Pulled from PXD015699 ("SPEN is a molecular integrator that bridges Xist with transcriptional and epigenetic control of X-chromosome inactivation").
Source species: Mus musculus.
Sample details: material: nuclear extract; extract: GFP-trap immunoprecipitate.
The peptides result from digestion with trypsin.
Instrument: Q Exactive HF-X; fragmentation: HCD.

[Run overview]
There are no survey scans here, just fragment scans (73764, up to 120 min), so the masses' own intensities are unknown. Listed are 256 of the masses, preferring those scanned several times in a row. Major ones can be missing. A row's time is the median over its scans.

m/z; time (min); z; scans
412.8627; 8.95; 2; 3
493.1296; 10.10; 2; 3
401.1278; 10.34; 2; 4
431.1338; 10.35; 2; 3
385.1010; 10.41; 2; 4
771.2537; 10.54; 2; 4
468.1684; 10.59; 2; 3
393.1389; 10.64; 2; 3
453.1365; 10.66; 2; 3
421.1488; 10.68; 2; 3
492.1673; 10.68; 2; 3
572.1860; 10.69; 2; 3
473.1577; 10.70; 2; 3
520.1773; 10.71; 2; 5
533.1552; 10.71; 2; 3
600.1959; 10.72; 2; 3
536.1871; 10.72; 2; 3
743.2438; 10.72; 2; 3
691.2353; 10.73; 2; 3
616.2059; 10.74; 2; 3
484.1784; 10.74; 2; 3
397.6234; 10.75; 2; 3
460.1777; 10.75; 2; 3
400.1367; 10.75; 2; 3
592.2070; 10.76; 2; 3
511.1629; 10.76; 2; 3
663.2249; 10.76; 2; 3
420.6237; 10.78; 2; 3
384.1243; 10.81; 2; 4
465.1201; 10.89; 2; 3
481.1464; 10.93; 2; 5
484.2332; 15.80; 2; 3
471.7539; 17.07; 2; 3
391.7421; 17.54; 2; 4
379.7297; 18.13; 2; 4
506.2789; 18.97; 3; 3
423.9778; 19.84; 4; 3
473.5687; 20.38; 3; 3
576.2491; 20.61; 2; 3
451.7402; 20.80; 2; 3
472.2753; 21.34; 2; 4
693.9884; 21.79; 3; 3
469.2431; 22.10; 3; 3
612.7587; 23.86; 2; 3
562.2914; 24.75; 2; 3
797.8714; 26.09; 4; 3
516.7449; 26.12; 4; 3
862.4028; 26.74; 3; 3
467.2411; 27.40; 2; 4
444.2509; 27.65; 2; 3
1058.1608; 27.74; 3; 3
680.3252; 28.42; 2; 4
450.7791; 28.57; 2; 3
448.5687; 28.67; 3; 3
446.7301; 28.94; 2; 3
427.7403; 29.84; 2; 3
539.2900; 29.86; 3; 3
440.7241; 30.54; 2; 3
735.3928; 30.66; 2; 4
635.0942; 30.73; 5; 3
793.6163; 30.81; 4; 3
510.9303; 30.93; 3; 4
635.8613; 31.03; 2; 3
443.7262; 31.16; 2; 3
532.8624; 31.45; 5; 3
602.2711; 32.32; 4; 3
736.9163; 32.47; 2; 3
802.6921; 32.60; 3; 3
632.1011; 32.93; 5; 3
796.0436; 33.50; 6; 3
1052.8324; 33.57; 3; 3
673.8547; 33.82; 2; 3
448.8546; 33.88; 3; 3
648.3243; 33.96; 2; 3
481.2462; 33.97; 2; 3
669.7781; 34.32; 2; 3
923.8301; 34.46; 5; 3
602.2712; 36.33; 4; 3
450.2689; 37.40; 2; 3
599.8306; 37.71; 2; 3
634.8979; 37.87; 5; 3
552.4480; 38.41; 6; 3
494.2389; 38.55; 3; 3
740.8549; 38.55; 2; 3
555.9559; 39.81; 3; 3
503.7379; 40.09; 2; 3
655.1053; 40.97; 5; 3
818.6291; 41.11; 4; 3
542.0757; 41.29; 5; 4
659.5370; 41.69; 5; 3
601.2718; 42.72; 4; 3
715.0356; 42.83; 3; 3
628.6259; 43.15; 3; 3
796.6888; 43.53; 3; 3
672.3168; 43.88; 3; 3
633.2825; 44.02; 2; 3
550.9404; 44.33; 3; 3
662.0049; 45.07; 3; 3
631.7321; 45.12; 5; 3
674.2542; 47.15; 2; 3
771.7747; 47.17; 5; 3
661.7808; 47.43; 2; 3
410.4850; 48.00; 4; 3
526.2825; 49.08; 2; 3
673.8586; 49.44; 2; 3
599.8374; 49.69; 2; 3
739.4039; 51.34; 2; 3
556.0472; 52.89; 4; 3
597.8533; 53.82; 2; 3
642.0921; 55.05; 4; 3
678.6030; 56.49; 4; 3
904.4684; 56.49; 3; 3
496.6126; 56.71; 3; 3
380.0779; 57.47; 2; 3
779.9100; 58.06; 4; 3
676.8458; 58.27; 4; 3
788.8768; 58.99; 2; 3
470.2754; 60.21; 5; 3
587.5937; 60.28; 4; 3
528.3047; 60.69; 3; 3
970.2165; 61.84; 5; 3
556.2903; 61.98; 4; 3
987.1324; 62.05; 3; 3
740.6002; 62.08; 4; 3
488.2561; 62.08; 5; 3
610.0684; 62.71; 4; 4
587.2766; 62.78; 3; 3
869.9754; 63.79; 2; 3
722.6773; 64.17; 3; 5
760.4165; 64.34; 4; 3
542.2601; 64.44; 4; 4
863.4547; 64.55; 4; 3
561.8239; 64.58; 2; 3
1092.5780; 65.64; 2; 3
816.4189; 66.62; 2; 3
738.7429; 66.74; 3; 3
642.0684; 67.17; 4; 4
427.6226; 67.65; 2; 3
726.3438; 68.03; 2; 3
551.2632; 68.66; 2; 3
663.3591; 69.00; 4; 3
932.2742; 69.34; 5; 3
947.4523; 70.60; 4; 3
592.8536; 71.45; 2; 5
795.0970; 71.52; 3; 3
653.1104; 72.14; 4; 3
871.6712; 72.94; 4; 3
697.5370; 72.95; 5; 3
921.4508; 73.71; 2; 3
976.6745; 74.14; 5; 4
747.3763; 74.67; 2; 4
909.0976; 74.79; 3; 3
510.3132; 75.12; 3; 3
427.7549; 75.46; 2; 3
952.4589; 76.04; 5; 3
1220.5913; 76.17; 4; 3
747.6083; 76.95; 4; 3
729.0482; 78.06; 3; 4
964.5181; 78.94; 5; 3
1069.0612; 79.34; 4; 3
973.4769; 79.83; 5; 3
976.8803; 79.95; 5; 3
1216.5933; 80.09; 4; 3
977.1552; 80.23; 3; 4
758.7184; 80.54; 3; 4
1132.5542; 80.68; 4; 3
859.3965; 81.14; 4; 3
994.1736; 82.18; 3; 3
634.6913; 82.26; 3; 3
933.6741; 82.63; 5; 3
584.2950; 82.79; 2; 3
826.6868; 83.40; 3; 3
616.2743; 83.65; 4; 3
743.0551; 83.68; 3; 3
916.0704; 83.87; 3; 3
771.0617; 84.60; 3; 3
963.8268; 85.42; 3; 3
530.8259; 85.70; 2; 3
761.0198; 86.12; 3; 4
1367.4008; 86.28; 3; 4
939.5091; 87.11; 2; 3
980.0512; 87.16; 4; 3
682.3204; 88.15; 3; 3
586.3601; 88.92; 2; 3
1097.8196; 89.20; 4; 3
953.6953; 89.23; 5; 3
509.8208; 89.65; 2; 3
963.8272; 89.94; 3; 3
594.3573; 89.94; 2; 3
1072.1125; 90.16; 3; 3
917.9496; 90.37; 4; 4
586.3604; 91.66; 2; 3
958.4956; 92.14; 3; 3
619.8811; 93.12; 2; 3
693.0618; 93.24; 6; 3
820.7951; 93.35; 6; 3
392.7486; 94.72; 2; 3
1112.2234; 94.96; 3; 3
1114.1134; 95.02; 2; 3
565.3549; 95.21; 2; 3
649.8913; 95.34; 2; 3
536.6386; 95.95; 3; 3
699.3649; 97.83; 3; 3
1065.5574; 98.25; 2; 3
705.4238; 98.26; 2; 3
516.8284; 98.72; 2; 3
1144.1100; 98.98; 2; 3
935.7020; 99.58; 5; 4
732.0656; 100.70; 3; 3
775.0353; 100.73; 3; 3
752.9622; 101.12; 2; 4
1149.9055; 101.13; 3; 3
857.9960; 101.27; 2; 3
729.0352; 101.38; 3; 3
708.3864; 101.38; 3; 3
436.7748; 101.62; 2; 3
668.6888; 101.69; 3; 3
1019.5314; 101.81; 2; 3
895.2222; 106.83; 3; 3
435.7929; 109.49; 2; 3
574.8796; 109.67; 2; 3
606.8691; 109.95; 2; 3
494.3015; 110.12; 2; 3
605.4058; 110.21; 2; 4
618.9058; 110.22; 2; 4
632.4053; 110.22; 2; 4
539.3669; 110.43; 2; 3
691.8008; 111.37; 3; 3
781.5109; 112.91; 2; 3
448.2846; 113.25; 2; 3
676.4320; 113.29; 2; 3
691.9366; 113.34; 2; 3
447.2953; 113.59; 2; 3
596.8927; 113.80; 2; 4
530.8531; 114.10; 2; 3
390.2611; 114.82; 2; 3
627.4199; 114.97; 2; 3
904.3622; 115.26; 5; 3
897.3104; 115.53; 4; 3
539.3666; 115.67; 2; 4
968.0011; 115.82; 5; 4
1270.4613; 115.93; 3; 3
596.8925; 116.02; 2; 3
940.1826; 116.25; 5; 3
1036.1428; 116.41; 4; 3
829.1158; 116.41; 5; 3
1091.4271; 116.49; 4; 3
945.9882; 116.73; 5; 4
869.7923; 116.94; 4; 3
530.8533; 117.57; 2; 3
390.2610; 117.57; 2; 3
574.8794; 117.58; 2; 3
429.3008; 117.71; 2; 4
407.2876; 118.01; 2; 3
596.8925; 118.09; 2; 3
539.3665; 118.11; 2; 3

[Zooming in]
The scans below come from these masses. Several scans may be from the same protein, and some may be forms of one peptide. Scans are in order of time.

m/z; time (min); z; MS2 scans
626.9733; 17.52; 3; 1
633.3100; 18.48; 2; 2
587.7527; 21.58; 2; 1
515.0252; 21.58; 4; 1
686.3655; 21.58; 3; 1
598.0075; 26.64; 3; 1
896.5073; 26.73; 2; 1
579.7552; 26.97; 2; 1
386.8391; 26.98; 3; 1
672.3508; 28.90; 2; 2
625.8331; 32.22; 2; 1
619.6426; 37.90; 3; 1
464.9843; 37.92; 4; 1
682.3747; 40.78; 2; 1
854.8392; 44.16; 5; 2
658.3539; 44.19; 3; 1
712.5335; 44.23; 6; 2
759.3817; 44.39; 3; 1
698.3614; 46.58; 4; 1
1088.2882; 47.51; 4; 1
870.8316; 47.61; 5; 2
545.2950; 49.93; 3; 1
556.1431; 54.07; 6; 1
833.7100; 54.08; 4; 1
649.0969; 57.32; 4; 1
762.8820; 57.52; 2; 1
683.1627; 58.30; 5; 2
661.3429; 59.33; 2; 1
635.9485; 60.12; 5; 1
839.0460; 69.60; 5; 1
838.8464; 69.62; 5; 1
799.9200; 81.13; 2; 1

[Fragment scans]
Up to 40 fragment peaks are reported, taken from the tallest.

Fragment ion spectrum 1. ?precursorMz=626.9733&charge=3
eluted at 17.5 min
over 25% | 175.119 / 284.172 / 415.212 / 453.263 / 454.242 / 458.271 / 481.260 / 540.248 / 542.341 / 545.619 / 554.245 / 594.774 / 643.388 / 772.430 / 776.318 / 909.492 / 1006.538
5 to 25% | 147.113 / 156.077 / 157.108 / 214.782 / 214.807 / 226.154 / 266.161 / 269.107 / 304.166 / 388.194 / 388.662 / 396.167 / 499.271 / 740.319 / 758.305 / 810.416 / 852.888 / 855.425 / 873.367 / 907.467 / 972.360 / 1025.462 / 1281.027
Putative IDs:
- EDGRSSSGPPHETAAPKR | 90%
From: Nuclear receptor corepressor 2 (Ncor2, Q9WU42)
Annotation:
157.108,y1-H2O
175.119,y1
226.154,int(PK)
388.194,int(GRSS)
388.662,b8^2
542.341,y5
545.619,y16^3
554.245,b11^2
643.388,y6
740.319,b15^2
758.305,b8-H2O
772.430,y7
776.318,b8
873.367,b9
909.492,y8
1006.538,y9

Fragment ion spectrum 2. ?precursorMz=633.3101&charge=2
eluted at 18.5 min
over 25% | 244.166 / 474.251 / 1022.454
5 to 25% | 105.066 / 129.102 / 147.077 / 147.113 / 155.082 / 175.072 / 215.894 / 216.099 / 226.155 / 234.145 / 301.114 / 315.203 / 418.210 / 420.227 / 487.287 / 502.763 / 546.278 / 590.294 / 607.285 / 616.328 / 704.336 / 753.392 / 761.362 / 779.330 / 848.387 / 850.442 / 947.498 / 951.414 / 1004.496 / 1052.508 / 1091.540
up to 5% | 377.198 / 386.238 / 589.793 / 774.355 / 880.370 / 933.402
Putative IDs:
- SSSGPPHETAAPK | 99%
From: Nuclear receptor corepressor 2 (Ncor2, Q9WU42)
Annotation:
129.102,y1-H2O
147.077,a2
147.113,y1
155.082,int(GP)
175.072,b2
226.155,y2-H2O
244.166,y2
301.114,b4-H2O
315.203,y3
377.198,y7^2
386.238,y4
474.251,y9^2
487.287,y5
502.763,y10^2
546.278,y11^2
589.793,y12^2
590.294,y12^2 iso1
607.285,int(PHETAA)
616.328,y6
753.392,y7
779.330,b8
850.442,y8
880.370,b9
933.402,b10-H2O
947.498,y9
951.414,b10
1022.454,b11
1091.540,y11

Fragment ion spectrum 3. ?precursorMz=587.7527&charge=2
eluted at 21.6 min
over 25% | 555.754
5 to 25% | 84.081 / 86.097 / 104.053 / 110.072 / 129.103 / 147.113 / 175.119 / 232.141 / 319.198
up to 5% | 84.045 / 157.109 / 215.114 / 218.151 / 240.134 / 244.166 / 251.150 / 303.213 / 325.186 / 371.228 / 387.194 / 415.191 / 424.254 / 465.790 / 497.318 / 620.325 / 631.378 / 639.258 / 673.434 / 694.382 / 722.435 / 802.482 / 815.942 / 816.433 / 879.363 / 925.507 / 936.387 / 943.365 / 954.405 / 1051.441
Putative IDs:
- RTYDM[Oxidation]MEGR | 65%
- RTYDMM[Oxidation]EGR | 25%
The doubt is over which residue is modified.
From: Nuclear receptor corepressor 2 (Ncor2, Q9WU42)
Annotation for the first candidate:
84.045,imm. E-H2O
104.053,imm. M
157.109,y1-H2O
175.119,y1
215.114,y2-NH3
232.141,y2
555.754,parent-CH4SO^2
639.258,y5
879.363,b7-CH4SO
936.387,b8-CH4SO
943.365,b7
954.405,y8-CH4SO

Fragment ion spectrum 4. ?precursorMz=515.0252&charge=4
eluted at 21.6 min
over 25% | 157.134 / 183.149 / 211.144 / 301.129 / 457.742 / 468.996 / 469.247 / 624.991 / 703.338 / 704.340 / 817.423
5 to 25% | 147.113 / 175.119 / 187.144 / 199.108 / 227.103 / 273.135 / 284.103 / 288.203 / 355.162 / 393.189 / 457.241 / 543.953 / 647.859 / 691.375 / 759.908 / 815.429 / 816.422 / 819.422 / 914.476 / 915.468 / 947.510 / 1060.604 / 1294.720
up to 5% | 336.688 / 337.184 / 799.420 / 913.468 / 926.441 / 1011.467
Putative IDs:
- AIPEQHSPHLKEQHHIR | 99%
From: Nuclear receptor corepressor 2 (Ncor2, Q9WU42)
Annotation:
157.134,a2
175.119,y1
288.203,y2
337.184,y5-NH3^2
355.162,int(PEQ)
468.996,y15^4
469.247,y15^4 iso1
624.991,y15^3
647.859,y10^2
691.375,y11^2
759.908,y12^2
815.429,y13-NH3^2
819.422,y6
947.510,y7
1060.604,y8
1294.720,y10

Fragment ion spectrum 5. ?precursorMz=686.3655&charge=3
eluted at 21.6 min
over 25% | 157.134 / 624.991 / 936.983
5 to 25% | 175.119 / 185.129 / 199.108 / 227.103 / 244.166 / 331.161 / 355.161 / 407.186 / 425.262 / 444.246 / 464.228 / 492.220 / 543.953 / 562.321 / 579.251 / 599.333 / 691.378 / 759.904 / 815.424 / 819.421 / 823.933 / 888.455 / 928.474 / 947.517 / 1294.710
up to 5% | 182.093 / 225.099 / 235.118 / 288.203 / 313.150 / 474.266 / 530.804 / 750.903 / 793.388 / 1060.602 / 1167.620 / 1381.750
The same neutral mass as scan 4, at another charge and at about the same time. Recurring here: scan 4's y2, y6, y7, y8, y10, y11^2, y12^2 and y15^3.
Putative IDs:
- AIPEQHSPHLKEQHHIR | 99%
From: Nuclear receptor corepressor 2 (Ncor2, Q9WU42)
Annotation:
157.134,a2
175.119,y1
185.129,b2
199.108,int(PE-CO)
225.099,int(HS)
227.103,int(PE)
235.118,int(PH)
288.203,y2
355.161,int(PEQ)
425.262,y3
474.266,y7^2
492.220,int(PEQH)
530.804,y8^2
562.321,y4
579.251,int(PEQHS)
599.333,y9^2
624.991,y15^3
691.378,y11^2
750.903,y12-H2O^2
759.904,y12^2
815.424,y13-NH3^2
819.421,y6
823.933,y13^2
888.455,y14^2
928.474,y15-NH3^2
936.983,y15^2
947.517,y7
1060.602,y8
1294.710,y10
1381.750,y11

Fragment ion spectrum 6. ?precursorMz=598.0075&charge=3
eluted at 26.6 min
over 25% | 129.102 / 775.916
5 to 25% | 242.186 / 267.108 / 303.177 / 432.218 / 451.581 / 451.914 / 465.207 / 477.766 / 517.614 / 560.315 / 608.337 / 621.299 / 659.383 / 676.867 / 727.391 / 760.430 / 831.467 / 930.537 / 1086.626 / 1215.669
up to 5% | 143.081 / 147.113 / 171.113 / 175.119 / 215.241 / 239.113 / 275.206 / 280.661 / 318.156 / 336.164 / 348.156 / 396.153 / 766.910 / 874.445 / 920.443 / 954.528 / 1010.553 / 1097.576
Putative IDs:
- LKPTHEGVVATVKEAGR | 99%
From: Nuclear receptor corepressor 2 (Ncor2, Q9WU42)
Annotation:
171.113,int(VA)
175.119,y1
239.113,int(TH)
242.186,b2
267.108,int(HE)
280.661,y5^2
303.177,y3
318.156,int(PTH-H2O)
336.164,int(PTH)
432.218,y4
465.207,int(PTHE)
517.614,y15^3
560.315,y5
608.337,y12^2
621.299,int(PTHEGV)
659.383,y6
676.867,y13^2
727.391,y14^2
760.430,y7
766.910,y15-H2O^2
775.916,y15^2
831.467,y8
930.537,y9
1086.626,y11
1215.669,y12

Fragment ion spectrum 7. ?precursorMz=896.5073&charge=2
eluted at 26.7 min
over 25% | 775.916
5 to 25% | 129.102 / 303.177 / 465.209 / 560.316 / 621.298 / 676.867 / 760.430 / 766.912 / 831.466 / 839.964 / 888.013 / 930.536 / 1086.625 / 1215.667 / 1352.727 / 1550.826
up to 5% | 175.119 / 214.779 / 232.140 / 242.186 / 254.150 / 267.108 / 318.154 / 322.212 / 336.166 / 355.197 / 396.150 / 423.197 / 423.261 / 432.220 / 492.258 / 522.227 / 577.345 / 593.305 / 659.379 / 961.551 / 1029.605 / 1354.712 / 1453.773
Same neutral mass as scan 6, in a different charge state and at about the same time. Shared peaks include scan 6's y6, y7, y8, y9, y11, y12, y13^2 and y15^2.
Putative IDs:
- LKPTHEGVVATVKEAGR | 99%
From: Nuclear receptor corepressor 2 (Ncor2, Q9WU42)
Annotation:
175.119,y1
232.140,y2
242.186,b2
267.108,int(HE)
303.177,y3
318.154,int(PTH-H2O)
322.212,b3-NH3
336.166,int(PTH)
423.197,int(HEGV)
423.261,b4-NH3
432.220,y4
465.209,int(PTHE)
522.227,int(PTHEG)
560.316,y5
577.345,b5
621.298,int(PTHEGV)
659.379,y6
676.867,y13^2
760.430,y7
766.912,y15-H2O^2
775.916,y15^2
831.466,y8
839.964,y16^2
930.536,y9
961.551,b9
1029.605,y10
1086.625,y11
1215.667,y12
1352.727,y13
1453.773,y14
1550.826,y15

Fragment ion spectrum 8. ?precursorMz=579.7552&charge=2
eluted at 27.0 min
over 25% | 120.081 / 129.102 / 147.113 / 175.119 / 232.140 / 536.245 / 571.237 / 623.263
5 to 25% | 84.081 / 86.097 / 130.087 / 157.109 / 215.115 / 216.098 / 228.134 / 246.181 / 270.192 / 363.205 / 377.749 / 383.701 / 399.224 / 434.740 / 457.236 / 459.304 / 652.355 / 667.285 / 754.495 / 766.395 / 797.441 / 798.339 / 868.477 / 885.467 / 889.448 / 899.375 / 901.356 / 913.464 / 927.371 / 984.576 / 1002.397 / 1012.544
Putative IDs:
- RTYDMMEGR | 99%
From: Nuclear receptor corepressor 2 (Ncor2, Q9WU42)
Annotation:
157.109,y1-H2O
175.119,y1
215.115,y2-NH3
232.140,y2
536.245,b4
571.237,parent-NH3^2
623.263,y5
667.285,b5
899.375,a7
901.356,y7
927.371,b7
1002.397,y8

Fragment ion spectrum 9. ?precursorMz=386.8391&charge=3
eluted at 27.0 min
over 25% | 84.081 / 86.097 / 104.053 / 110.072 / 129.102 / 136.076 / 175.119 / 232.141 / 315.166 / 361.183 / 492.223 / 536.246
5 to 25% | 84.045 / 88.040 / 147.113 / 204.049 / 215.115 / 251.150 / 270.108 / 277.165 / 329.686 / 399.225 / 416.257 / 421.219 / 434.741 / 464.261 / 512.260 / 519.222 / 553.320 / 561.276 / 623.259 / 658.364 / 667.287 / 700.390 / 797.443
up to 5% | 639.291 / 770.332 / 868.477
Same neutral mass as scan 8, at another charge and at about the same time. Recurring here: that scan's b4, b5, y1, y2 and y5.
Putative IDs:
- RTYDMMEGR | 99%
From: Nuclear receptor corepressor 2 (Ncor2, Q9WU42)
Annotation:
84.045,imm. E-H2O
88.040,imm. D
104.053,imm. M
136.076,imm. Y
175.119,y1
215.115,y2-NH3
232.141,y2
361.183,y3
421.219,b3
492.223,y4
519.222,b4-NH3
536.246,b4
623.259,y5
639.291,a5
667.287,b5
Probable second peptide in the scan: YKAPFHQLR/3 at m/z 387.22, with y4 553.320, y5 700.390, y6 797.443, y7 868.477

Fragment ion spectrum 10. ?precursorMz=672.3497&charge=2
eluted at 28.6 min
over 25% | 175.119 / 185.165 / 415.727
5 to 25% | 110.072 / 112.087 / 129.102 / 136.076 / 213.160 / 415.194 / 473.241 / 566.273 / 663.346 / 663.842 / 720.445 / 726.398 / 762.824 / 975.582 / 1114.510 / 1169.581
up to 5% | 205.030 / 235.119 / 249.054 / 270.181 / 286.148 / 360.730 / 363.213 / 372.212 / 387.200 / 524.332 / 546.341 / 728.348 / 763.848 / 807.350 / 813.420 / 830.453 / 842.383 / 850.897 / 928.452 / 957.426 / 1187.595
Putative IDs:
- IVGEDSPSRLDR | 99%
From: Nuclear receptor corepressor 2 (Ncor2, Q9WU42)
Annotation:
112.087,imm. R-NH3
175.119,y1
185.165,a2
213.160,b2
270.181,b3
372.212,y6^2
415.727,y7^2
473.241,y8^2
566.273,y10^2
663.346,parent-H2O^2
663.842,parent-NH3^2
813.420,y7-NH3
830.453,y7
928.452,y8-NH3
1114.510,y10-NH3
1169.581,b11

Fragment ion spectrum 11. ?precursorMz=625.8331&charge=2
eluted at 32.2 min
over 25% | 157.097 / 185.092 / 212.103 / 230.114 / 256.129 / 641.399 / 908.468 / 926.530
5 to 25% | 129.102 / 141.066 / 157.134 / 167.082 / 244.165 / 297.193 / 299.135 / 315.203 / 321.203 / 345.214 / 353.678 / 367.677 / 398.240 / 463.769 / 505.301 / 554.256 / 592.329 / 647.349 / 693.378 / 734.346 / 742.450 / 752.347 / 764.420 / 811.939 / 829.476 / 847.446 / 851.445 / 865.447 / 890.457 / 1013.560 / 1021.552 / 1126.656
Putative IDs:
- GTALGSATSGSITK | 99%
From: Nuclear receptor corepressor 2 (Ncor2, Q9WU42)
Annotation:
129.102,y1-H2O
141.066,b2-H2O
212.103,b3-H2O
230.114,b3
505.301,y5
592.329,y6
693.378,y7
764.420,y8
851.445,y9
890.457,y10-H2O
908.468,y10
1021.552,y11
Probable second peptide in the scan: SPAPSNPTLSPSTPAKTPK/3 at m/z 626.67, with b2 185.092, y2 244.165, b3 256.129, y3 345.214, b6 554.256, y6 641.399, y7 742.450, y8 829.476, b9 865.447, y9 926.530, y10 1013.560

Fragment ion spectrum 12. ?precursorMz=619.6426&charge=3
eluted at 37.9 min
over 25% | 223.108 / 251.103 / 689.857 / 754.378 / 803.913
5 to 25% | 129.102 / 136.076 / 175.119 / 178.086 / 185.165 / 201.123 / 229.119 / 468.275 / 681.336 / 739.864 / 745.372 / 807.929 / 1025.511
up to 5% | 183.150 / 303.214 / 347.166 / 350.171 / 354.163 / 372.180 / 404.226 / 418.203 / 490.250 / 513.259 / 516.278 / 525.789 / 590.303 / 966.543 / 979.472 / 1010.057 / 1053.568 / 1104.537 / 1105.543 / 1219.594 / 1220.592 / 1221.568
Putative IDs:
- SYVEAQEDYLRREAK | 90%
From: Nuclear receptor corepressor 2 (Ncor2, Q9WU42)
Annotation:
129.102,y1-H2O
136.076,imm. Y
201.123,y2-NH3
223.108,a2
229.119,int(VE)
251.103,b2
350.171,b3
468.275,y7^2
525.789,y8^2
689.857,y11^2
745.372,y12-H2O^2
754.378,y12^2
803.913,y13^2

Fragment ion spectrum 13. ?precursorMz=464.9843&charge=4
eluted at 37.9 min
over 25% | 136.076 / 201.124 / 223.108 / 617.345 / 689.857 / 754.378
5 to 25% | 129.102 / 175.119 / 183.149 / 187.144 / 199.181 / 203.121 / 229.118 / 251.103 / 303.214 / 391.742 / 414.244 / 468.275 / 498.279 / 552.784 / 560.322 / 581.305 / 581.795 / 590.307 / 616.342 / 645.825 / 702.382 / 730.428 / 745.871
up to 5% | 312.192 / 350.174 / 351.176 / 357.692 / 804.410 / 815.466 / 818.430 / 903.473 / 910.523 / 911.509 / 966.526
Same neutral mass as scan 12, in a different charge state and at about the same time. The peaks in common include that scan's b2, b3, y7^2, y11^2 and y12^2.
Putative IDs:
- SYVEAQEDYLRREAK | 90%
From: Nuclear receptor corepressor 2 (Ncor2, Q9WU42)
Annotation:
129.102,y1-H2O
136.076,imm. Y
201.124,y2-NH3
223.108,a2
229.118,int(VE)
251.103,b2
350.174,b3
468.275,y7^2
581.305,y9-H2O^2
581.795,y9-NH3^2
590.307,y9^2
645.825,y10-NH3^2
689.857,y11^2
745.871,y12-NH3^2
754.378,y12^2

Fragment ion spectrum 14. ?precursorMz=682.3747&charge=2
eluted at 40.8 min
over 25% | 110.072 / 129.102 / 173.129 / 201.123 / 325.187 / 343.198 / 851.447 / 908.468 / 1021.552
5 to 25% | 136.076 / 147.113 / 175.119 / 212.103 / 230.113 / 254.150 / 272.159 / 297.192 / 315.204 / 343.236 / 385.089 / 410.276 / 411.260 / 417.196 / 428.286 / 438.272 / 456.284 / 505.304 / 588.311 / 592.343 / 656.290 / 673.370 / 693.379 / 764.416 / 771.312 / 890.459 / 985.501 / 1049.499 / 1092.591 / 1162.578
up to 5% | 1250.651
Compared with scan 11, the neutral mass is about 113.08 Da heavier. The peaks in common include that scan's y5, y7, y8, y9, y10 and y11. Moved by the same mass: that scan's b3 to 343.198 (b4 here).
Putative IDs:
- LGTALGSATSGSITK | 99%
From: Nuclear receptor corepressor 2 (Ncor2, Q9WU42)
Annotation:
129.102,y1-H2O
147.113,y1
173.129,int(SI-CO)
201.123,int(SI)
212.103,int(GTA-H2O)
230.113,int(GTA)
254.150,b3-H2O
272.159,b3
315.204,a4
325.187,b4-H2O
343.198,b4
343.236,y3-H2O
428.286,a5
438.272,b5-H2O
456.284,b5
505.304,y5
588.311,y13-H2O^2
673.370,parent-H2O^2
693.379,y7
764.416,y8
851.447,y9
890.459,y10-H2O
908.468,y10
985.501,b12-H2O
1021.552,y11
1092.591,y12
1250.651,y14

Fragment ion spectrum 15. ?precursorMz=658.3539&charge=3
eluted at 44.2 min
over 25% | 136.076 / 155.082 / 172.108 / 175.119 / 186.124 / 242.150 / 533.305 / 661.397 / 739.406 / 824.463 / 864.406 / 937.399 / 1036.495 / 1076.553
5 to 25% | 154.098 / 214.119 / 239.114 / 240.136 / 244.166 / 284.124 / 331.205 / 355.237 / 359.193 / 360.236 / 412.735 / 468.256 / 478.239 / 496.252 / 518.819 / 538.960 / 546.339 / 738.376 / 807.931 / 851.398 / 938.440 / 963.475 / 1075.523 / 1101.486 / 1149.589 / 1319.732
Putative IDs:
- GSITHGTPADVLYKGTISR | 99%
From: Nuclear receptor corepressor 2 (Ncor2, Q9WU42)
Annotation:
136.076,imm. Y
175.119,y1
186.124,int(KG)
239.114,int(TH)
240.136,b3-H2O
284.124,int(PAD)
331.205,y6^2
359.193,b4
412.735,y7^2
468.256,a5
478.239,b5-H2O
496.252,b5
533.305,y5
661.397,y6
739.406,y14^2
807.931,y15^2
824.463,y7
1149.589,b12
1319.732,y12

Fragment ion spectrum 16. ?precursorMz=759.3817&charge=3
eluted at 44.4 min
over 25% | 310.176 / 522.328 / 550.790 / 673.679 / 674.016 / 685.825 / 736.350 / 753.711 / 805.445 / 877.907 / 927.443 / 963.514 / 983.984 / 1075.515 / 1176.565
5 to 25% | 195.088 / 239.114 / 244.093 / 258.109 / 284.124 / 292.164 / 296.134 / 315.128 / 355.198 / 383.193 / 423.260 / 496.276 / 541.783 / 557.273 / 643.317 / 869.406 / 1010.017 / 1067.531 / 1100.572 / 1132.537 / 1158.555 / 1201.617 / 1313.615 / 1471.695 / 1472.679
Putative IDs:
- AADGPSYRGSITHGTPADVLYK | 99%
From: Nuclear receptor corepressor 2 (Ncor2, Q9WU42)
Annotation:
195.088,int(HG)
239.114,int(TH)
244.093,int(ADG)
258.109,b3
284.124,int(PAD)
292.164,y2-H2O
296.134,int(THG)
310.176,y2
315.128,b4
383.193,int(PADV)
423.260,y3
496.276,int(PADVL)
522.328,y4
541.783,y10-H2O^2
550.790,y10^2
673.679,y19^3
674.016,y19^3 iso1
685.825,b14^2
736.350,b15^2
753.711,parent-NH3^3
805.445,y7
877.907,b18^2
927.443,b19^2
963.514,y9
983.984,b20^2
1010.017,y19^2
1067.531,y20^2
1075.515,b11
1100.572,y10
1158.555,b12-H2O
1176.565,b12
1201.617,y11
1313.615,b13
1471.695,b15

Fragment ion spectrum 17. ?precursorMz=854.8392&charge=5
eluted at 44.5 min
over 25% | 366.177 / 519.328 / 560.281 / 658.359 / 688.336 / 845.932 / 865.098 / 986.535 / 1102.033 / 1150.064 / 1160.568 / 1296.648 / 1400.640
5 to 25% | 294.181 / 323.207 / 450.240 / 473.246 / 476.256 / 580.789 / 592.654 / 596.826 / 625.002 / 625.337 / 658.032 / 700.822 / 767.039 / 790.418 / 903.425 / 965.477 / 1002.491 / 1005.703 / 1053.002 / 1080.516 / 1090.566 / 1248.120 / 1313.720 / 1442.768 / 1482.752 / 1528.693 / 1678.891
Putative IDs:
- VHEPPREDTVPPKPVPPVPPPTQHLQPEGDVSQQSGGSPR | 90%
From: Nuclear receptor corepressor 2 (Ncor2, Q9WU42)
Annotation:
294.181,int(VPP)
323.207,int(PPK)
366.177,b3
473.246,y5
519.328,int(PPKPV)
560.281,b5
580.789,b10^2
592.654,b16^3
625.002,b17^3
625.337,b17^3 iso1
658.032,b18^3
688.336,y7
700.822,y14^2
767.039,y22^3
790.418,b14^2
903.425,y9
986.535,b18^2
1002.491,y10
1053.002,y20^2
1150.064,y22^2
1160.568,b10
1248.120,y24^2
1296.648,y25^2
1400.640,y14
1482.752,b13
1528.693,y15
1678.891,b15

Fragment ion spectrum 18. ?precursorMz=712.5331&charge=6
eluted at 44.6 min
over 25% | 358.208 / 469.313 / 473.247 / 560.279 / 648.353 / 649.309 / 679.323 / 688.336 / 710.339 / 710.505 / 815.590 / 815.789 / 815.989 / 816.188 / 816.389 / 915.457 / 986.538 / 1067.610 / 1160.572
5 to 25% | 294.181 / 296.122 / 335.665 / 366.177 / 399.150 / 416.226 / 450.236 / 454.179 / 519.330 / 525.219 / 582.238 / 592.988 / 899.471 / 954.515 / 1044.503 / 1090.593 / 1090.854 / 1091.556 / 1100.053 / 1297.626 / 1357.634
The same neutral mass as scan 17, at another charge and at about the same time. The peaks in common include that scan's b3, b5, b10, b18^2, y5 and y7.
Putative IDs:
- VHEPPREDTVPPKPVPPVPPPTQHLQPEGDVSQQSGGSPR | 60%
- other | 40%
From: Nuclear receptor corepressor 2 (Ncor2, Q9WU42), if the peptide is right
Annotation:
294.181,int(VPP)
335.665,y7-H2O^2
366.177,b3
399.150,int(PEGD)
416.226,y4
473.247,y5
519.330,int(PPKPV)
560.279,b5
688.336,y7
816.389,y8
986.538,b18^2
1044.503,y20-NH3^2
1160.572,b10

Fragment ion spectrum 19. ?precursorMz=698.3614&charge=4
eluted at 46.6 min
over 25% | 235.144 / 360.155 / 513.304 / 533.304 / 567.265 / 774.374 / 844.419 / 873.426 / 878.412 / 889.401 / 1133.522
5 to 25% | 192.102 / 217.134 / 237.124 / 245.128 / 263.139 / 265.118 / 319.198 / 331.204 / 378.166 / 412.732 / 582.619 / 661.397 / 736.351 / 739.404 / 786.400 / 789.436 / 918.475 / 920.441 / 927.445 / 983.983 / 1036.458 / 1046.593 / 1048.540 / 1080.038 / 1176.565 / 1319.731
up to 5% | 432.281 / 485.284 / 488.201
Relative to scan 16, this peptide measures about 514.29 Da heavier. Shared peaks include scan 16's b12, b15^2, b19^2 and b20^2. Shifted by that mass: scan 16's y7 to 1319.731 (y12 here).
Putative IDs:
- AADGPSYRGSITHGTPADVLYKGTISR | 90%
From: Nuclear receptor corepressor 2 (Ncor2, Q9WU42)
Annotation:
245.128,y2-NH3
331.204,y6^2
412.732,y7^2
533.304,y5
661.397,y6
736.351,b15^2
739.404,y14^2
927.445,b19^2
983.983,b20^2
1176.565,b12
1319.731,y12
Probable second peptide in the scan: YVDEKDVAKPSEEEQKELDEITAK/4 at m/z 699.10, with b2 263.139, y3 319.198, b3 378.166, y4 432.281, y7 789.436, y8 918.475, b8 920.441

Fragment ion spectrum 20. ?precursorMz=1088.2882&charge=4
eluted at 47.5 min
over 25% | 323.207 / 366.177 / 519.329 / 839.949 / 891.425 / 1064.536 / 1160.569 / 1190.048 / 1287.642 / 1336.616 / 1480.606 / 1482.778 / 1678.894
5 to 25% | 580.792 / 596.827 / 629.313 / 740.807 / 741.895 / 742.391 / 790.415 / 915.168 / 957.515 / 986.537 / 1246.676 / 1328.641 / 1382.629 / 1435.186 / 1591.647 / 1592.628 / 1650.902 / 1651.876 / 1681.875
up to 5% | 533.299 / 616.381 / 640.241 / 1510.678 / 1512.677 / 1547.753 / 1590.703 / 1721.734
Relative to scan 17, this peptide measures about 79.96 Da heavier. The peaks in common include that scan's b3, b10, b10^2, b13, b14^2, b15 and b18^2. Shifted by that mass, divided by the ion's charge: that scan's y14 to 1480.606, y14^2 to 740.807, y22^2 to 1190.048, y25^2 to 1336.616.
Putative IDs:
- VHEPPREDTVPPKPVPPVPPPTQHLQPEGDVSQQSGGS[Phospho]PR | 65%
- VHEPPREDTVPPKPVPPVPPPTQHLQPEGDVSQQS[Phospho]GGSPR | 20%
- other | 15%
The doubt is over which residue is modified.
From: Nuclear receptor corepressor 2 (Ncor2, Q9WU42)
Annotation for the first candidate:
323.207,int(PPK)
366.177,b3
519.329,int(PPKPV)
580.792,b10^2
616.381,int(PPKPVP)
629.313,b11^2
640.241,y6
740.807,y14^2
741.895,b13^2
742.391,b13^2 iso1
790.415,b14^2
839.949,b15^2
891.425,y25^3
957.515,b26^3
986.537,b18^2
1160.569,b10
1190.048,y22^2
1246.676,b23^2
1287.642,y25-H3PO4^2
1336.616,y25^2
1382.629,y14-H3PO4
1480.606,y14
1482.778,b13
1510.678,y15-H3PO4
1591.647,y15-NH3
1650.902,a15
1678.894,b15
1721.734,y16

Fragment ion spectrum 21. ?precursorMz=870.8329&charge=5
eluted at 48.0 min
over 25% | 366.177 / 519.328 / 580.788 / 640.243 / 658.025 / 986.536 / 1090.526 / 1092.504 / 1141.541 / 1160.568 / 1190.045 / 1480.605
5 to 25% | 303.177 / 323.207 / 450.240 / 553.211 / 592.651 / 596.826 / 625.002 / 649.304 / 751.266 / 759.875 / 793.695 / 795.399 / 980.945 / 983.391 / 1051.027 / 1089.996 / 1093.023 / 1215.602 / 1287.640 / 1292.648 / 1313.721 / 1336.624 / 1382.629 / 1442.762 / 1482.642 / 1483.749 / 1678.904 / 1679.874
Compared with scan 17, this peptide measures about 79.97 Da heavier. Shared peaks include scan 17's b3, b10, b10^2, b15, b16^3, b17^3, b18^2 and b18^3. Shifted by that mass, divided by the ion's charge: scan 17's y5 to 553.211, y9 to 983.391, y14 to 1480.605, y22^2 to 1190.045, y22^3 to 793.695.
Putative IDs:
- VHEPPREDTVPPKPVPPVPPPTQHLQPEGDVSQQSGGS[Phospho]PR | 80%
- other | 20%
From: Nuclear receptor corepressor 2 (Ncor2, Q9WU42), if the peptide is right
Annotation:
323.207,int(PPK)
366.177,b3
519.328,int(PPKPV)
553.211,y5
580.788,b10^2
592.651,b16^3
625.002,b17^3
640.243,y6
658.025,b18^3
793.695,y22^3
983.391,y9
986.536,b18^2
1160.568,b10
1190.045,y22^2
1287.640,y25-H3PO4^2
1336.624,y25^2
1382.629,y14-H3PO4
1480.605,y14
1678.904,b15

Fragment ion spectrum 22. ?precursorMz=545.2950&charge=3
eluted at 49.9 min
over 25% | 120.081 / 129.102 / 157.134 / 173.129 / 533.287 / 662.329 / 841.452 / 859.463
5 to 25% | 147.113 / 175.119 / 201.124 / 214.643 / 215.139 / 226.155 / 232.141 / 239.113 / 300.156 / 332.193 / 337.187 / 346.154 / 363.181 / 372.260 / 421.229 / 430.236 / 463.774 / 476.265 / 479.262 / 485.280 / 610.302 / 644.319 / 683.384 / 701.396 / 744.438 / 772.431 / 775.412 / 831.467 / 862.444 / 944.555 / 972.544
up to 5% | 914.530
Putative IDs:
- VGRTVTSASIEGLMGR | 99%
From: Nuclear receptor corepressor 2 (Ncor2, Q9WU42)
Annotation:
129.102,a2
173.129,int(TV-CO)
175.119,y1
201.124,int(TV)
232.141,y2
300.156,int(IEG)
346.154,y3-NH3
363.181,y3
421.229,b9-H2O^2
430.236,b9^2
476.265,y4
533.287,y5
644.319,y6-H2O
662.329,y6
683.384,b7-H2O
701.396,b7
744.438,a8
772.431,b8
775.412,y7
831.467,a9
841.452,b9-H2O
859.463,b9
862.444,y8
944.555,a10
972.544,b10

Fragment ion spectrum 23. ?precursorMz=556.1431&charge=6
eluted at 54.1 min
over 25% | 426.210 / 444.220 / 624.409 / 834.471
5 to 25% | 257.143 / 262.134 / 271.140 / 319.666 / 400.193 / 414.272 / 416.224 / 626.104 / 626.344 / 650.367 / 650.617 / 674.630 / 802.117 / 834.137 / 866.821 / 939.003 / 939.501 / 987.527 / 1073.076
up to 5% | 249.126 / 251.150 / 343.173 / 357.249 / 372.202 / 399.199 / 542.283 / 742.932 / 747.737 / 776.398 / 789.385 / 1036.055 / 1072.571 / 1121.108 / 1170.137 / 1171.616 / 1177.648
Putative IDs:
- REGTPPPPPPPRDLTETYKPRPLDPLGPLK | 90%
From: Nuclear receptor corepressor 2 (Ncor2, Q9WU42)
Annotation:
262.134,b5-H2O^2
271.140,b5^2
319.666,b6^2
343.173,b3
357.249,y3
414.272,y4
416.224,a4
426.210,b4-H2O
444.220,b4
624.409,y6
834.137,y22^3
834.471,y22^3 iso1

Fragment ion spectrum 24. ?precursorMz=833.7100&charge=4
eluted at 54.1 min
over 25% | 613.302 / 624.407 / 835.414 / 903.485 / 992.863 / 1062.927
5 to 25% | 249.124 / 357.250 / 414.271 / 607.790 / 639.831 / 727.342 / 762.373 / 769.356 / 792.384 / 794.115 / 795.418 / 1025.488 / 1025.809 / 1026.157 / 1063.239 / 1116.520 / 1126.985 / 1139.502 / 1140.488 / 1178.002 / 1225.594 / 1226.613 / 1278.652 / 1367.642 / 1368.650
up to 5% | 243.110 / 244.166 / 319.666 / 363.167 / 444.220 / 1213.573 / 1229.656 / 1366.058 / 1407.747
The same neutral mass as scan 23, at another charge and at about the same time. The peaks in common include scan 23's b4, b6^2, y3, y4 and y6.
Putative IDs:
- REGTPPPPPPPRDLTETYKPRPLDPLGPLK | 60%
- other | 40%
From: Nuclear receptor corepressor 2 (Ncor2, Q9WU42), if the peptide is right
Annotation:
319.666,b6^2
357.250,y3
414.271,y4
444.220,b4
624.407,y6

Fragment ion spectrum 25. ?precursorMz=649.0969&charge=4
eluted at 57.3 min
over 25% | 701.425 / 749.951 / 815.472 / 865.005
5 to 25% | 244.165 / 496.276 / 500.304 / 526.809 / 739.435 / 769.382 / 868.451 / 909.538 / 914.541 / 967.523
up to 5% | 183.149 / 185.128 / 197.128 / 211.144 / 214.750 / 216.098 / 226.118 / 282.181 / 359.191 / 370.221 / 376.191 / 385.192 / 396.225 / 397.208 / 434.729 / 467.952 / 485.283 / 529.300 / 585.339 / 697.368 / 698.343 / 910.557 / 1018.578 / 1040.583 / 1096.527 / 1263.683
Putative IDs:
- VPHSEHAKAPMGPLTMGLPLAVDPK | 90%
From: Nuclear receptor corepressor 2 (Ncor2, Q9WU42)
Annotation:
197.128,b2
244.165,y2
359.191,y3
370.221,y7^2
434.729,b8-H2O^2
529.300,y5
739.435,y7
868.451,b8-H2O
909.538,y9
1040.583,y10

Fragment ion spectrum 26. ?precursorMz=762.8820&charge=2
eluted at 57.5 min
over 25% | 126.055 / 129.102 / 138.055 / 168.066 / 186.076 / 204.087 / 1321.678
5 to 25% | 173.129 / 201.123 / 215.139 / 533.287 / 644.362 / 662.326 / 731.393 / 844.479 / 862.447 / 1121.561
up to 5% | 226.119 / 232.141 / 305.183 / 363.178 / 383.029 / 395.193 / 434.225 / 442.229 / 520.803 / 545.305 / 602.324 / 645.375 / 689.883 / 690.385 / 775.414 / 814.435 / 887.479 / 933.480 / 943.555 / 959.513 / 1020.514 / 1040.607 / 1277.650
Putative IDs:
- TVTSASIEGLMGR with O-linked sugar of composition HexNAc1 (+203.079 Da); the site is not settled | 90%
From: Nuclear receptor corepressor 2 (Ncor2, Q9WU42)
Annotation:
138.055,HexNAc fragment oxonium
168.066,HexNAc-2H2O oxonium
173.129,a2
186.076,HexNAc-H2O oxonium
201.123,b2
204.087,HexNAc oxonium
232.141,y2
363.178,y3
442.229,b5-H2O
533.287,y5
662.326,y6
775.414,y7
862.447,y8
933.480,y9
959.513,b10
1020.514,y10
1121.561,y11
1321.678,Y0

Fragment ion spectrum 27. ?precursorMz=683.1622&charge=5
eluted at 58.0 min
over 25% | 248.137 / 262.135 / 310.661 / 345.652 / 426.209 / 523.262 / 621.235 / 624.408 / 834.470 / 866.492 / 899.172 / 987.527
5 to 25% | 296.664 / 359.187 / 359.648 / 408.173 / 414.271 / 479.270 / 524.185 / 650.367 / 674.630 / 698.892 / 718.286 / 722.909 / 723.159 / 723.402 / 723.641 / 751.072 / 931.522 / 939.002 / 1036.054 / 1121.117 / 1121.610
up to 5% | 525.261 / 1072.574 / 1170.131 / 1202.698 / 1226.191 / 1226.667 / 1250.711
Against scan 23, the neutral mass is about 79.96 Da heavier. Shared peaks include scan 23's y4 and y6. Shifted by that mass, divided by the ion's charge: that scan's b4 to 524.185, b6^2 to 359.648.
Putative IDs:
- REGT[Phospho]PPPPPPPRDLTETYKPRPLDPLGPLK | 50%
- other | 50%
From: Nuclear receptor corepressor 2 (Ncor2, Q9WU42), if the peptide is right
Annotation:
262.135,b5-H3PO4^2
310.661,b6-H3PO4^2
359.187,b7-H3PO4^2
359.648,b6^2
408.173,b7^2
414.271,y4
426.209,b4-H3PO4
523.262,b5-H3PO4
524.185,b4
621.235,b5
624.408,y6
718.286,b6
866.492,y23^3
1250.711,y22^2

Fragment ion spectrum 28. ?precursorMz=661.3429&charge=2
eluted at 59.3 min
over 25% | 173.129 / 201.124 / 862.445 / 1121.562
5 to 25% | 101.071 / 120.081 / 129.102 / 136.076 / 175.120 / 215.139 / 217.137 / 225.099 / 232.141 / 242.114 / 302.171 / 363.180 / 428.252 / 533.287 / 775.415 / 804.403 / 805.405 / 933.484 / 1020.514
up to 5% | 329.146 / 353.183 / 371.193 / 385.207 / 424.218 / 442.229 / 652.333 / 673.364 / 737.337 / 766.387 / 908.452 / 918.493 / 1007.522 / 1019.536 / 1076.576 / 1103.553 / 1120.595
Against scan 22, the neutral mass is about 312.19 Da lighter. Shared peaks include that scan's y1, y2, y3, y5, y7 and y8.
Putative IDs:
- TVTSASIEGLMGR | 99%
From: Nuclear receptor corepressor 2 (Ncor2, Q9WU42)
Annotation:
173.129,a2
175.120,y1
201.124,b2
232.141,y2
302.171,b3
363.180,y3
371.193,b4-H2O
442.229,b5-H2O
533.287,y5
652.333,parent-H2O^2
775.415,y7
862.445,y8
933.484,y9
1020.514,y10
1103.553,y11-H2O
1121.562,y11

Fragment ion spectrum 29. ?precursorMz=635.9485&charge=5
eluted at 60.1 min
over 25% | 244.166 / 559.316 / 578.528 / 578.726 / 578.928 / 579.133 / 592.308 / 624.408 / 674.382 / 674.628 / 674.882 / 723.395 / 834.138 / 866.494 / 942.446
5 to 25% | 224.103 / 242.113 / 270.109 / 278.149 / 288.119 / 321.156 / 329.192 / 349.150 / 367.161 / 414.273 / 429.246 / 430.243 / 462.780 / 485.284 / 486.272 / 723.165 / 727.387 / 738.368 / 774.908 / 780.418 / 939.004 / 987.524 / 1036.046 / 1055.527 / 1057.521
Compared with scan 23, the neutral mass is about 156.11 Da lighter. The peaks in common include that scan's y4, y6 and y22^3. Moved by the same mass: scan 23's b4 to 288.119 (b3 here).
Putative IDs:
- EGTPPPPPPPRDLTETYKPRPLDPLGPLK | 60%
- other | 40%
From: Nuclear receptor corepressor 2 (Ncor2, Q9WU42), if the peptide is right
Annotation:
270.109,b3-H2O
288.119,b3
367.161,b4-H2O
414.273,y4
486.272,int(RDLT)
578.528,y26^5
578.726,y26^5 iso1
578.928,y26^5 iso2
579.133,y26^5 iso3
624.408,y6
834.138,y22^3
866.494,y23^3
1036.046,b19^2

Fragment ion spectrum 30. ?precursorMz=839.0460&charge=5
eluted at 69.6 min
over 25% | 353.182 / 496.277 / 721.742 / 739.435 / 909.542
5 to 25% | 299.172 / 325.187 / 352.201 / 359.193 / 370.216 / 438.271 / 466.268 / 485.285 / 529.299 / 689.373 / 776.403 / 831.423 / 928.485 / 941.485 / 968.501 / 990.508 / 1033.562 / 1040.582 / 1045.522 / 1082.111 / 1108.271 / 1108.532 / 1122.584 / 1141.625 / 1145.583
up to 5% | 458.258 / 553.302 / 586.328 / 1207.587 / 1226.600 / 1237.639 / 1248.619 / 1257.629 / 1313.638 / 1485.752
Putative IDs:
- QLGAISQQGMSVQLRVPHSEHAKAPMGPLTMGLPLAVDPK at M+1 | 55%
- other | 45%
From: Nuclear receptor corepressor 2 (Ncor2, Q9WU42), if the peptide is right
Annotation:
299.172,b3
352.201,b4-H2O
353.182,b4-NH3
359.193,y3
458.258,y4
466.268,b5-NH3
496.277,int(PLAVD)
529.299,y5
553.302,b6-NH3
739.435,y7
909.542,y9
1040.582,y10
1141.625,y11

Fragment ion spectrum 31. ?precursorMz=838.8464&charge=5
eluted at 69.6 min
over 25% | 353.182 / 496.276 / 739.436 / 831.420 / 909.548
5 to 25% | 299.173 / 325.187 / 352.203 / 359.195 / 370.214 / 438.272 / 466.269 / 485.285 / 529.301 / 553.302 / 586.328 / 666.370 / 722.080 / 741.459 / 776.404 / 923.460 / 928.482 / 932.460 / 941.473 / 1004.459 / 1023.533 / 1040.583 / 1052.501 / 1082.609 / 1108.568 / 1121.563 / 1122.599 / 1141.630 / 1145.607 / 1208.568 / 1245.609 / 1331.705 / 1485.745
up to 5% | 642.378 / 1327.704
Relative to scan 25, the neutral mass is about 1596.84 Da heavier. Recurring here: scan 25's y3, y5, y7, y9 and y10.
Putative IDs:
- QLGAISQQGMSVQLRVPHSEHAKAPMGPLTMGLPLAVDPK | 60%
- other | 40%
From: Nuclear receptor corepressor 2 (Ncor2, Q9WU42), if the peptide is right
Annotation:
299.173,b3
352.203,b4-H2O
353.182,b4-NH3
359.195,y3
370.214,b4
466.269,b5-NH3
496.276,int(PLAVD)
529.301,y5
553.302,b6-NH3
642.378,y6
739.436,y7
909.548,y9
1040.583,y10
1141.630,y11

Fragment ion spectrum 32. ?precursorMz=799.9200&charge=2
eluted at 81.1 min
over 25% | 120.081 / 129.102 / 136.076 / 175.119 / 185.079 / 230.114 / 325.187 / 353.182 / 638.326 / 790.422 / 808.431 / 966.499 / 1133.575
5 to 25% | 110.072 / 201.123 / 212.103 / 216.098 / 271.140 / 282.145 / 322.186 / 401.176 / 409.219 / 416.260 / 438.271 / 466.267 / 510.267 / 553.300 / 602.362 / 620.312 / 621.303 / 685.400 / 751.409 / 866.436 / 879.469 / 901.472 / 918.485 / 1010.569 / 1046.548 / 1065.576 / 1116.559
Putative IDs:
- [Gln->pyro-Glu]-QLGAISQQGMSVQLR | 99%
From: Nuclear receptor corepressor 2 (Ncor2, Q9WU42)
Annotation:
175.119,y1
282.145,b3
325.187,a4
353.182,b4
401.176,int(SQQG)
416.260,y3
438.271,a5
466.267,b5
553.300,b6
602.362,y5
790.422,y7
866.436,b9
918.485,y8
1046.548,y9
1116.559,y10-NH3
1133.575,y10

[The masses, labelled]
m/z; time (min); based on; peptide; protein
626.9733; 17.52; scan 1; EDGRSSSGPPHETAAPKR; Ncor2
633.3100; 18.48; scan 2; SSSGPPHETAAPK; Ncor2
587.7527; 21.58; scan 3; RTYDM[Oxidation]MEGR (site uncertain); Ncor2
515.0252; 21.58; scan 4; AIPEQHSPHLKEQHHIR; Ncor2
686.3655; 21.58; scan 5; AIPEQHSPHLKEQHHIR; Ncor2
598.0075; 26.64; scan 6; LKPTHEGVVATVKEAGR; Ncor2
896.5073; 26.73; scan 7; LKPTHEGVVATVKEAGR; Ncor2
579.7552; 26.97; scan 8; RTYDMMEGR; Ncor2
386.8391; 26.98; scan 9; RTYDMMEGR; Ncor2
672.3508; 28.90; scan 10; IVGEDSPSRLDR; Ncor2
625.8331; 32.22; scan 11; GTALGSATSGSITK; Ncor2
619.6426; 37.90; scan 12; SYVEAQEDYLRREAK; Ncor2
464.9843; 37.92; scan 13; SYVEAQEDYLRREAK; Ncor2
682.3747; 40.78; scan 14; LGTALGSATSGSITK; Ncor2
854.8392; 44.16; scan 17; VHEPPREDTVPPKPVPPVPPPTQHLQPEGDVSQQSGGSPR; Ncor2
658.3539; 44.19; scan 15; GSITHGTPADVLYKGTISR; Ncor2
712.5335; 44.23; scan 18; VHEPPREDTVPPKPVPPVPPPTQHLQPEGDVSQQSGGSPR (uncertain); Ncor2, if the peptide is right
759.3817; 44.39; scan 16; AADGPSYRGSITHGTPADVLYK; Ncor2
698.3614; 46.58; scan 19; AADGPSYRGSITHGTPADVLYKGTISR; Ncor2
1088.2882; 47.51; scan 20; VHEPPREDTVPPKPVPPVPPPTQHLQPEGDVSQQSGGS[Phospho]PR (site uncertain); Ncor2
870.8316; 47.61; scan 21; VHEPPREDTVPPKPVPPVPPPTQHLQPEGDVSQQSGGS[Phospho]PR (uncertain); Ncor2, if the peptide is right
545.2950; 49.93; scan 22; VGRTVTSASIEGLMGR; Ncor2
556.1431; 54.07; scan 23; REGTPPPPPPPRDLTETYKPRPLDPLGPLK; Ncor2
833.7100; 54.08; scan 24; REGTPPPPPPPRDLTETYKPRPLDPLGPLK (uncertain); Ncor2, if the peptide is right
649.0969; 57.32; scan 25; VPHSEHAKAPMGPLTMGLPLAVDPK; Ncor2
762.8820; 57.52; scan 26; TVTSASIEGLMGR and O-linked sugar of composition HexNAc1 (+203.079 Da), position not fixed by the fragments; Ncor2
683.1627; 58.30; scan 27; REGT[Phospho]PPPPPPPRDLTETYKPRPLDPLGPLK (uncertain); Ncor2, if the peptide is right
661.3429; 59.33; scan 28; TVTSASIEGLMGR; Ncor2
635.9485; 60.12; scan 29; EGTPPPPPPPRDLTETYKPRPLDPLGPLK (uncertain); Ncor2, if the peptide is right
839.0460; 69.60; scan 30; QLGAISQQGMSVQLRVPHSEHAKAPMGPLTMGLPLAVDPK at M+1 (uncertain); Ncor2, if the peptide is right
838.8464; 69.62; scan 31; QLGAISQQGMSVQLRVPHSEHAKAPMGPLTMGLPLAVDPK (uncertain); Ncor2, if the peptide is right
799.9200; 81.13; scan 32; [Gln->pyro-Glu]-QLGAISQQGMSVQLR; Ncor2

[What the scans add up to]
- Scans 1, 2, 3, 4, 5, 6, 7, 8, 9, 10, 11, 12, 13, 14, 15, 16, 17, 19, 20, 22, 23, 25, 26, 28 and 32: 18 peptides of Nuclear receptor corepressor 2 (Ncor2, Q9WU42). These scans cover residues 979-1018, 1126-1165, 1167-1181, 1188-1226, 1261-1319, 1329-1343 and 1347-1393 of its 2472 residues. Scans 18, 21, 24, 27, 29, 30 and 31 may belong here too.